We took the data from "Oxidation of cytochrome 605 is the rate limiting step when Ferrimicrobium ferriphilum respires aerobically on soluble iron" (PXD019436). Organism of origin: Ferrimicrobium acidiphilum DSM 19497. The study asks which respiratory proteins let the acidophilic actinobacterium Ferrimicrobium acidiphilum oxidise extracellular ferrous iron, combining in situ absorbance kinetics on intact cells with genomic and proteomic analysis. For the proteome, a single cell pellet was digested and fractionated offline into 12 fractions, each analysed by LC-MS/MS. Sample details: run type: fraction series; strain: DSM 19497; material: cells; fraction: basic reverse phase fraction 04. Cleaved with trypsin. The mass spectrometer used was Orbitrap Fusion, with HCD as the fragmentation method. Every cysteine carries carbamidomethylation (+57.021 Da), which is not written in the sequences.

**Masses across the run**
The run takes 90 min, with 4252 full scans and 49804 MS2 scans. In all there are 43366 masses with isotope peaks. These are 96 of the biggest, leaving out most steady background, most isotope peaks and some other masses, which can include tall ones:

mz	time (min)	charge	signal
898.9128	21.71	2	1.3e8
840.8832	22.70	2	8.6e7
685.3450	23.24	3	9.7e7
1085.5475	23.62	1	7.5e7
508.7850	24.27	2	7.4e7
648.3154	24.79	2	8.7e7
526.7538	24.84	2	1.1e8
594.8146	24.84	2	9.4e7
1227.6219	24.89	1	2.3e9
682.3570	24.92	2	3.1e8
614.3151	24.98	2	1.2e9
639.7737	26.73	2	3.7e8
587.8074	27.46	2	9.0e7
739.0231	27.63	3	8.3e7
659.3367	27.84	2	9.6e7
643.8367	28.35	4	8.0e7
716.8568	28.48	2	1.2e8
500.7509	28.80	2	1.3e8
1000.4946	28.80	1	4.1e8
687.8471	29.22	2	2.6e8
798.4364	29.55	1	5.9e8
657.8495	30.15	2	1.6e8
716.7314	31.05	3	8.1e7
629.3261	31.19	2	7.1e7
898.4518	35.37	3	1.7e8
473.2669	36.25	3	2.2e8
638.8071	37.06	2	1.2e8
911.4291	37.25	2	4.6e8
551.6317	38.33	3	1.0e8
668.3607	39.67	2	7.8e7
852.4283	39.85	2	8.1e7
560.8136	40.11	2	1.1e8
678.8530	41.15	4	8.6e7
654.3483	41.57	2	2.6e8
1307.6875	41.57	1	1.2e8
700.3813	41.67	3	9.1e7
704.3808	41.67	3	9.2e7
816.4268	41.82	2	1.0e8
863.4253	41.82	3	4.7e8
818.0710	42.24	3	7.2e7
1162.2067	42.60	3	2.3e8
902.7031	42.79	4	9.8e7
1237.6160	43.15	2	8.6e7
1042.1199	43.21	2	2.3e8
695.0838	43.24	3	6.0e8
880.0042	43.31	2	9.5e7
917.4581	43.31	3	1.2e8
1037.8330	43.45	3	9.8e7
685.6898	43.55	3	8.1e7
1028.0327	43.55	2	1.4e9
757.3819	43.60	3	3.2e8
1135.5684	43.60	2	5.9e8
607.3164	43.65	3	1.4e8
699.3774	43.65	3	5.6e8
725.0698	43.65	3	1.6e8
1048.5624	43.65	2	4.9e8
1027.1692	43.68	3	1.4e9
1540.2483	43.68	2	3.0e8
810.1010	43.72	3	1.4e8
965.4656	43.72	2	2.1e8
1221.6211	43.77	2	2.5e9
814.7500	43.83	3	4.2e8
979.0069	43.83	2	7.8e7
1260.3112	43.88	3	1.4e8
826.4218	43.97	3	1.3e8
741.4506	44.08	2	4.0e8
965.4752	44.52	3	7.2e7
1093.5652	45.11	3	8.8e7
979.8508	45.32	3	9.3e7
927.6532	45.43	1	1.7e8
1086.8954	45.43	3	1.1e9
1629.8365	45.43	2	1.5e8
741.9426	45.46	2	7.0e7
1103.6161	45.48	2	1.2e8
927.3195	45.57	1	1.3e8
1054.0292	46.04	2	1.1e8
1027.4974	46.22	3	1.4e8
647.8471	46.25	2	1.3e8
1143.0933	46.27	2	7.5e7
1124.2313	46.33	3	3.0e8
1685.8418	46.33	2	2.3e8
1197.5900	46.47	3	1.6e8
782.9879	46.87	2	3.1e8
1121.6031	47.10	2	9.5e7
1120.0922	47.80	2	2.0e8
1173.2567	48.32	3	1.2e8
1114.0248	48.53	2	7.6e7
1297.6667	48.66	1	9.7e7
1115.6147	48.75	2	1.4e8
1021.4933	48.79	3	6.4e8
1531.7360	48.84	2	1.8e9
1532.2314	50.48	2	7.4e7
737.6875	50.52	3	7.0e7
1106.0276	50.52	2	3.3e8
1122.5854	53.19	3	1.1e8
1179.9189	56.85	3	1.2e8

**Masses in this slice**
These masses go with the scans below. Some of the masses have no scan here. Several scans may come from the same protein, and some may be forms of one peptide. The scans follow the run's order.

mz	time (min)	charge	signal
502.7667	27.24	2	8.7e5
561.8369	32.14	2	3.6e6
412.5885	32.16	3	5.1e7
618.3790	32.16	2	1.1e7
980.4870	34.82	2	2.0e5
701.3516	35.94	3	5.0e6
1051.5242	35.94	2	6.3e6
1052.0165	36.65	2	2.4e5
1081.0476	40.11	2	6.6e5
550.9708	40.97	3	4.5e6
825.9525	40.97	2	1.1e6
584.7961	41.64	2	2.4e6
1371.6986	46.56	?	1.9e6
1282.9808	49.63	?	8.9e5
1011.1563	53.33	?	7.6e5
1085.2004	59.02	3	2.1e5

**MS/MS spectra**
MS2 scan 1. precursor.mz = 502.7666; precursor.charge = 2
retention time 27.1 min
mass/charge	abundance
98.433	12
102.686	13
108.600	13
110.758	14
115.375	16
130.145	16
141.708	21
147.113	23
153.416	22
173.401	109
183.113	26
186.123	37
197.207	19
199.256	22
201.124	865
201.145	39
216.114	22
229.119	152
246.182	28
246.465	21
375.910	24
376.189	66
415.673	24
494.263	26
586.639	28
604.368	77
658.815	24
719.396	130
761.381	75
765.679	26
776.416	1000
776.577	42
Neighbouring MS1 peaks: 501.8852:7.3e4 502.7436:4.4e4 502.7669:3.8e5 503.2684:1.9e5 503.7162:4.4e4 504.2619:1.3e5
What it could be:
- IDESIVSNK	tentative
From: Tyrosine recombinase XerC (xerC1, A0A0D8FXF8), if the peptide is right
What each peak is: 147.113 = y1 +K; 776.416 = y7; 229.119 = b2 +ID; 201.124 = a2; 494.263 = precursor-17^2+

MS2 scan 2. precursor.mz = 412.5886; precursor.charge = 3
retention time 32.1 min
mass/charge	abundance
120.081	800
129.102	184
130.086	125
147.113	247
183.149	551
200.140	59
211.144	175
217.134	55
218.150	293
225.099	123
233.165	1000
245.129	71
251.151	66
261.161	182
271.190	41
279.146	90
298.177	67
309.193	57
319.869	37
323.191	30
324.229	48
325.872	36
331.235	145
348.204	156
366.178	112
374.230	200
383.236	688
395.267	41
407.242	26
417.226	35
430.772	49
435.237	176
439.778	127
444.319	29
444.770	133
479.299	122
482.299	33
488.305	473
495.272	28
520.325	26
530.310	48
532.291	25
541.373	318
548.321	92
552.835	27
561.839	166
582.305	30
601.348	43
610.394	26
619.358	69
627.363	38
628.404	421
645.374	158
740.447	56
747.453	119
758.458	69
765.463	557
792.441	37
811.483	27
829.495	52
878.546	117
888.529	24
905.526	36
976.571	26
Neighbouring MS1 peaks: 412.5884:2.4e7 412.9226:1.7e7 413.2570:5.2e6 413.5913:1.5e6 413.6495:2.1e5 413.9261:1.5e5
What it could be:
- IFPIHSPIIAK	confident
From: Large ribosomal subunit protein bL19 (rplS, A0A0D8FVM7)
What each peak is: 147.113 = y1 +K; 218.150 = y2 +A; 331.235 = y3 +I; 444.319 = y4 +I; 541.373 = y5 +P; 271.190 = y5^2+; 628.404 = y6 +S; 765.463 = y7 +H; 383.236 = y7^2+; 878.546 = y8 +I; 439.778 = y8^2+; 488.305 = y9^2+ +P; 325.872 = y9^3+; 561.839 = y10^2+ +F; 261.161 = b2 +IF; 792.441 = b7; 905.526 = b8 +I; 129.102 = y1-18; 130.086 = y1-17; 200.140 = y2-18; 610.394 = y6-18; 747.453 = y7-18; 374.230 = y7-18^2+; 430.772 = y8-18^2+; 479.299 = y9-18^2+; 552.835 = y10-18^2+; 233.165 = a2; 183.149 = internal PI-28; 211.144 = internal PI; 217.134 = internal FP-28; 225.099 = internal HS; 245.129 = internal FP; 251.151 = internal IH; 298.177 = internal SPI; 324.229 = internal PII; 348.204 = internal PIH; 395.267 = internal PIIA; 435.237 = internal PIHS; 495.272 = internal FPIH; 532.291 = internal PIHSP; 645.374 = internal PIHSPI; 120.081 = imm. F

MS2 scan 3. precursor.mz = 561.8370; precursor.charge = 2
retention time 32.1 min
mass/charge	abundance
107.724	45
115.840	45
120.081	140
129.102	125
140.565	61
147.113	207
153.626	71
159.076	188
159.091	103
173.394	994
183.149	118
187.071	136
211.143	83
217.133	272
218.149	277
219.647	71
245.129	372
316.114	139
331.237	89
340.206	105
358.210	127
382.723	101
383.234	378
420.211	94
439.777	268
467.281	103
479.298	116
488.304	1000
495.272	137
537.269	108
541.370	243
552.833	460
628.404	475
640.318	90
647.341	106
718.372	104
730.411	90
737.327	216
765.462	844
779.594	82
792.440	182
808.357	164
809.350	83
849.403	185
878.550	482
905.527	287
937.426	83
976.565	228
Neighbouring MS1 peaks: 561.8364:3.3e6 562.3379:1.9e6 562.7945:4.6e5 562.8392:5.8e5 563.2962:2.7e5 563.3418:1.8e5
Compared with scan 2, this peptide measures about 113.08 Da lighter. The two peak together, so the shorter may have broken off the longer in the ion source. Recurring here: that scan's y3, y5, y6, y7, y7^2+, y8, y8^2+ and y9^2+. Moved by the same mass: that scan's b8 to 792.440 (b7 here).
What it could be:
- FPIHSPIIAK	confident
From: Large ribosomal subunit protein bL19 (rplS, A0A0D8FVM7)
What each peak is: 147.113 = y1 +K; 218.149 = y2 +A; 331.237 = y3 +I; 541.370 = y5 +PI; 628.404 = y6 +S; 765.462 = y7 +H; 383.234 = y7^2+; 878.550 = y8 +I; 439.777 = y8^2+; 488.304 = y9^2+ +P; 245.129 = b2 +FP; 358.210 = b3 +I; 495.272 = b4 +H; 792.440 = b7 +SPI; 905.527 = b8 +I; 976.565 = b9 +A; 129.102 = y1-18; 479.298 = y9-18^2+; 340.206 = b3-18; 217.133 = a2; 552.833 = precursor-18^2+; 183.149 = internal PI-28; 211.143 = internal PI; 120.081 = imm. F

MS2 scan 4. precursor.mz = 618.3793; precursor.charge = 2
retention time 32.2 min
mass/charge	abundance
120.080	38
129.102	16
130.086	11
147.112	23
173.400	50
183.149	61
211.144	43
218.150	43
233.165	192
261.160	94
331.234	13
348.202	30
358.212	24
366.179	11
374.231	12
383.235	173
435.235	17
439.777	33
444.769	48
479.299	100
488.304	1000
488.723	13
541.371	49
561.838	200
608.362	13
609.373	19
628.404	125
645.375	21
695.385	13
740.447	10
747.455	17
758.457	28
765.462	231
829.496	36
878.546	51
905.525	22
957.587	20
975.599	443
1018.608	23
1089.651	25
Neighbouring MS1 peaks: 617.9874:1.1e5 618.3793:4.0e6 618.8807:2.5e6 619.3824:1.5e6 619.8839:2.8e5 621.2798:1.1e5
Same neutral mass as scan 2, in a different charge state and at about the same time. Shared peaks include that scan's y5, y6, y7, y7^2+, y8, y8^2+, y9^2+ and y10^2+.
What it could be:
- IFPIHSPIIAK	confident
From: Large ribosomal subunit protein bL19 (rplS, A0A0D8FVM7)
What each peak is: 147.112 = y1 +K; 218.150 = y2 +A; 331.234 = y3 +I; 541.371 = y5 +PI; 628.404 = y6 +S; 765.462 = y7 +H; 383.235 = y7^2+; 878.546 = y8 +I; 439.777 = y8^2+; 975.599 = y9 +P; 488.304 = y9^2+; 561.838 = y10^2+ +F; 261.160 = b2 +IF; 358.212 = b3 +P; 608.362 = b5 +IH; 695.385 = b6 +S; 905.525 = b8 +PI; 1018.608 = b9 +I; 1089.651 = b10 +A; 129.102 = y1-18; 130.086 = y1-17; 747.455 = y7-18; 374.231 = y7-18^2+; 957.587 = y9-18; 479.299 = y9-18^2+; 233.165 = a2; 609.373 = precursor-18^2+; 183.149 = internal PI-28; 211.144 = internal PI; 348.202 = internal PIH; 435.235 = internal PIHS; 645.375 = internal PIHSPI; 120.080 = imm. F

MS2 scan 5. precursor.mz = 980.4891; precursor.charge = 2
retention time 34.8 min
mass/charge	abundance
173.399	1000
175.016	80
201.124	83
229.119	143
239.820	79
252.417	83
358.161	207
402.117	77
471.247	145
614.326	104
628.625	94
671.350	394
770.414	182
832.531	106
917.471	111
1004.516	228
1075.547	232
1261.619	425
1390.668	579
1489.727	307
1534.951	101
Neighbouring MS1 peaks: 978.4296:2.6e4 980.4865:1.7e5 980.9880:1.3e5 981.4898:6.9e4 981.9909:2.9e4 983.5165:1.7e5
What it could be:
- EVEIVEGEASFVGPNEVR	confident
From: Dihydrolipoyl dehydrogenase (pdhD1, A0A0D8FUU0)
What each peak is: 614.326 = y5; 671.350 = y6 +G; 770.414 = y7 +V; 1004.516 = y9 +SF; 1075.547 = y10 +A; 1261.619 = y12 +GE; 1390.668 = y13 +E; 1489.727 = y14 +V; 229.119 = b2 +EV; 358.161 = b3 +E; 471.247 = b4 +I; 201.124 = a2

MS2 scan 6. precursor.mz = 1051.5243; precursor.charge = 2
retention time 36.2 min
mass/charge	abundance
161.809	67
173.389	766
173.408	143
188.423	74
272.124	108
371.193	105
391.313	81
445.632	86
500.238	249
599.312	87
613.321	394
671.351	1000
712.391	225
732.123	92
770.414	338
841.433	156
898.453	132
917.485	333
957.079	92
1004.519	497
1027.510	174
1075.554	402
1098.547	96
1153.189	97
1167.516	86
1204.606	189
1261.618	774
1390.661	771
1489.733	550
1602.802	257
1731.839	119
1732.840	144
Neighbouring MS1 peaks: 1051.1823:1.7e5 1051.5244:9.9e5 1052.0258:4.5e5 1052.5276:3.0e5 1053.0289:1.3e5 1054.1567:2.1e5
Relative to scan 5, this peptide measures about 142.07 Da heavier. Recurring here: scan 5's y6, y7, y9, y10, y12, y13 and y14. Shifted by that mass: that scan's b2 to 371.193 (b4 here), b3 to 500.238 (b5 here), b4 to 613.321 (b6 here).
What it could be:
- AAEVEIVEGEASFVGPNEVR	confident
From: Dihydrolipoyl dehydrogenase (pdhD1, A0A0D8FUU0)
What each peak is: 671.351 = y6; 770.414 = y7 +V; 917.485 = y8 +F; 1004.519 = y9 +S; 1075.554 = y10 +A; 1204.606 = y11 +E; 1261.618 = y12 +G; 1390.661 = y13 +E; 1489.733 = y14 +V; 1602.802 = y15 +I; 272.124 = b3 +AAE; 371.193 = b4 +V; 500.238 = b5 +E; 613.321 = b6 +I; 712.391 = b7 +V; 841.433 = b8 +E; 898.453 = b9 +G

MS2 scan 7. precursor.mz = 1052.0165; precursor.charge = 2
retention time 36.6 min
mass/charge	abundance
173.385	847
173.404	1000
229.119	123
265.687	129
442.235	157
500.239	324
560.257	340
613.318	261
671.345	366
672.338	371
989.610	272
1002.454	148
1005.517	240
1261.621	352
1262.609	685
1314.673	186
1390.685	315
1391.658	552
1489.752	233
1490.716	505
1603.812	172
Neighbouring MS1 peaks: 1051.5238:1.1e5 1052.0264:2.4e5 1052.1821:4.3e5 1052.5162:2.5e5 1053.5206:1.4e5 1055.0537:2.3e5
Relative to scan 6, this peptide measures about 0.98 Da heavier. Shared peaks include scan 6's b5 and b6. Shifted by that mass: scan 6's y6 to 672.338, y9 to 1005.517, y12 to 1262.609, y13 to 1391.658, y14 to 1490.716.
What it could be:
- AAEVEIVEGEASFVGPN[Deamidated]EVR	leaning
From: Dihydrolipoyl dehydrogenase (pdhD1, A0A0D8FUU0), if the peptide is right
What each peak is: 672.338 = y6; 1005.517 = y9 +SFV; 1262.609 = y12 +GEA; 1391.658 = y13 +E; 1490.716 = y14 +V; 1603.812 = y15 +I; 500.239 = b5; 613.318 = b6 +I; 229.119 = internal EV

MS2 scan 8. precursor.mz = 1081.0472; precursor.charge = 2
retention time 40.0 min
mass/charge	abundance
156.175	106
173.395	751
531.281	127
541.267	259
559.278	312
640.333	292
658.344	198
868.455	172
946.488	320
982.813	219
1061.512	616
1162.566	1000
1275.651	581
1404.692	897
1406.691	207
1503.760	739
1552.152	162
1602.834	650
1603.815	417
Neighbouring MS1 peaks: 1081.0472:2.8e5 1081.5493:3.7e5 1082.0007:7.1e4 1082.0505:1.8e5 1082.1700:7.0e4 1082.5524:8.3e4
What it could be:
- TVGDSVVVEITN[Deamidated]GELTEEIR	fairly confident
From: Dihydrolipoyl dehydrogenase (pdhD1, A0A0D8FUU0)
What each peak is: 946.488 = y8; 1061.512 = y9 +N[Deamidated]; 1162.566 = y10 +T; 1275.651 = y11 +I; 1404.692 = y12 +E; 1503.760 = y13 +V; 1602.834 = y14 +V; 559.278 = b6; 658.344 = b7 +V; 541.267 = b6-18; 640.333 = b7-18; 531.281 = a6

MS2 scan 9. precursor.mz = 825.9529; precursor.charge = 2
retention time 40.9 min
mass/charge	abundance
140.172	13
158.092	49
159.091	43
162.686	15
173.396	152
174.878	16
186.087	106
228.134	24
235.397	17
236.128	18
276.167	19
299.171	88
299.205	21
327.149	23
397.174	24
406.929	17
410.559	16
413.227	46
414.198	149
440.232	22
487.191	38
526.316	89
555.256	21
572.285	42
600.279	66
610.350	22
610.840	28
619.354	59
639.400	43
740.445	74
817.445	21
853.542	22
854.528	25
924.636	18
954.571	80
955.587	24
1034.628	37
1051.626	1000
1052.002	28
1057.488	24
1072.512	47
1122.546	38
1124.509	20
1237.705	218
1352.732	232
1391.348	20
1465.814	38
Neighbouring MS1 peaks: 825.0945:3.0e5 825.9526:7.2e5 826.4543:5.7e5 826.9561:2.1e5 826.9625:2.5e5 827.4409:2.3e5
What it could be:
- NALDWPTLTLLHTR	confident
From: Putative enoyl-CoA hydratase echA8 (echA83, A0A0D8FVV3)
What each peak is: 276.167 = y2 +TR; 413.227 = y3 +H; 526.316 = y4 +L; 639.400 = y5 +L; 740.445 = y6 +T; 954.571 = y8 +TL; 1051.626 = y9 +P; 1237.705 = y10 +W; 619.354 = y10^2+; 1352.732 = y11 +D; 1465.814 = y12 +L; 186.087 = b2 +NA; 299.171 = b3 +L; 414.198 = b4 +D; 600.279 = b5 +W; 610.350 = y10-18^2+; 610.840 = y10-17^2+; 397.174 = b4-17; 158.092 = a2; 572.285 = a5; 817.445 = precursor-17^2+; 159.091 = imm. W

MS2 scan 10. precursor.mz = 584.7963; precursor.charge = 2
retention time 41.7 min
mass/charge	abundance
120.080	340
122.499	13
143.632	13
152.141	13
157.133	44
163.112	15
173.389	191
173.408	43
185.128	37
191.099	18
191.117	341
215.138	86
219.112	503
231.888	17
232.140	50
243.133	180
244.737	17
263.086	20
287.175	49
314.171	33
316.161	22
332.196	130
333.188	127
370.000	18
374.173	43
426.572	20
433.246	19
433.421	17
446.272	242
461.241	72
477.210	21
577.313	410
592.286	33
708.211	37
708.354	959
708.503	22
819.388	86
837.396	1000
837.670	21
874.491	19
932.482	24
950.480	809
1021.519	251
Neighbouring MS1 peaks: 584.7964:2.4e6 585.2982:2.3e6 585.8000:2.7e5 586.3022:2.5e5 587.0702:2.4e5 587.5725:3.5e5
What it could be:
- FALEMMLTGR	confident
From: Putative enoyl-CoA hydratase echA8 (echA83, A0A0D8FVV3)
What each peak is: 232.140 = y2 +GR; 333.188 = y3 +T; 446.272 = y4 +L; 577.313 = y5 +M; 708.354 = y6 +M; 837.396 = y7 +E; 950.480 = y8 +L; 1021.519 = y9 +A; 219.112 = b2 +FA; 332.196 = b3 +L; 461.241 = b4 +E; 592.286 = b5 +M; 316.161 = y3-17; 819.388 = y7-18; 191.117 = a2; 433.246 = a4; 157.133 = internal AL-28; 185.128 = internal AL; 215.138 = internal LT; 243.133 = internal LE; 263.086 = internal MM; 314.171 = internal ALE; 374.173 = internal LEM; 120.080 = imm. F

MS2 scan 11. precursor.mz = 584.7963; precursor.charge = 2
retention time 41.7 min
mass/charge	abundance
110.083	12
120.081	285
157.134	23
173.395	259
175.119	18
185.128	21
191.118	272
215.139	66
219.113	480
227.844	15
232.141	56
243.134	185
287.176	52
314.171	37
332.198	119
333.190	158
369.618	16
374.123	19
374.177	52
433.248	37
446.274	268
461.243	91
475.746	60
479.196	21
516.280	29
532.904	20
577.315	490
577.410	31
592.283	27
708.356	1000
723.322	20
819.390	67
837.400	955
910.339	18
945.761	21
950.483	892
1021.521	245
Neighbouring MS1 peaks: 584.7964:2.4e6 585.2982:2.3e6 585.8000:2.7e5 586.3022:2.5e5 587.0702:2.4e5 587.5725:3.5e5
The same precursor as scan 10 and at about the same time. Recurring here: that scan's y2, y3, y4, y5, y6, y7, y8 and y9.
What it could be:
- FALEMMLTGR	confident
From: Putative enoyl-CoA hydratase echA8 (echA83, A0A0D8FVV3)
What each peak is: 175.119 = y1 +R; 232.141 = y2 +G; 333.190 = y3 +T; 446.274 = y4 +L; 577.315 = y5 +M; 708.356 = y6 +M; 837.400 = y7 +E; 950.483 = y8 +L; 475.746 = y8^2+; 1021.521 = y9 +A; 219.113 = b2 +FA; 332.198 = b3 +L; 461.243 = b4 +E; 592.283 = b5 +M; 723.322 = b6 +M; 819.390 = y7-18; 191.118 = a2; 433.248 = a4; 157.134 = internal AL-28; 185.128 = internal AL; 215.139 = internal LT; 243.134 = internal LE; 314.171 = internal ALE; 374.177 = internal LEM; 120.081 = imm. F

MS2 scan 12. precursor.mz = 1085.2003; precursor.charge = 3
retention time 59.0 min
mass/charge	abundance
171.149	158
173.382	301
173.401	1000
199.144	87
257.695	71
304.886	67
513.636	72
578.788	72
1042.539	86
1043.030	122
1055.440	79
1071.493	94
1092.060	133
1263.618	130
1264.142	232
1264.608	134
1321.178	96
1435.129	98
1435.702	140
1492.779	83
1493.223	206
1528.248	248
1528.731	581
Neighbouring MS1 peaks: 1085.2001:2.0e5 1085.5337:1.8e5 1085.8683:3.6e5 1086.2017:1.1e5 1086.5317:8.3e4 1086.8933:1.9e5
What it could be:
- VVADDDLDEVVEEFATNLANLSSAATGFGKR	tentative
From: Putative enoyl-CoA hydratase echA8 (echA83, A0A0D8FVV3), if the peptide is right
What each peak is: 1042.539 = y20^2+; 1092.060 = y21^2+ +V; 1263.618 = y24^2+ +DEV; 1528.248 = y29^2+; 199.144 = b2 +VV; 1071.493 = b10; 171.149 = a2

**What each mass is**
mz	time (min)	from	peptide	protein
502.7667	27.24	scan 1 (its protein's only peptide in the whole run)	IDESIVSNK (only a guess)	xerC1, if the peptide is right (rests on one peptide)
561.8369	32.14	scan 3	FPIHSPIIAK	rplS
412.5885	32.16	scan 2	IFPIHSPIIAK	rplS
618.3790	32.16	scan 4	IFPIHSPIIAK	rplS
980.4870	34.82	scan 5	EVEIVEGEASFVGPNEVR	pdhD1
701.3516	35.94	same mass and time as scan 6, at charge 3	AAEVEIVEGEASFVGPNEVR	pdhD1
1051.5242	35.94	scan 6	AAEVEIVEGEASFVGPNEVR	pdhD1
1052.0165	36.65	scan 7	AAEVEIVEGEASFVGPN[Deamidated]EVR (uncertain)	pdhD1, if the peptide is right
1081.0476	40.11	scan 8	TVGDSVVVEITN[Deamidated]GELTEEIR	pdhD1
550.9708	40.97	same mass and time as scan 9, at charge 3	NALDWPTLTLLHTR	echA83
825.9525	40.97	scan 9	NALDWPTLTLLHTR	echA83
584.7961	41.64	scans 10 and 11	FALEMMLTGR	echA83
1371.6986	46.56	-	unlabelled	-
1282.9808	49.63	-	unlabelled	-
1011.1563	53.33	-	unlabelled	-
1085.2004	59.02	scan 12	VVADDDLDEVVEEFATNLANLSSAATGFGKR (uncertain)	echA83, if the peptide is right

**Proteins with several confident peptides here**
- Scans 2, 3 and 4: 2 peptides of Large ribosomal subunit protein bL19 (rplS, A0A0D8FVM7). These scans cover residues 72-82 of its 113 residues.
- Scans 5, 6 and 8: 3 peptides of Dihydrolipoyl dehydrogenase (pdhD1, A0A0D8FUU0). These scans cover residues 109-128 and 246-265 of its 478 residues. Scan 7 may belong here too.
- Scans 9, 10 and 11: 2 peptides of Putative enoyl-CoA hydratase echA8 (echA83, A0A0D8FVV3). These scans cover residues 26-39 and 157-166 of its 260 residues. Scan 12 may belong here too.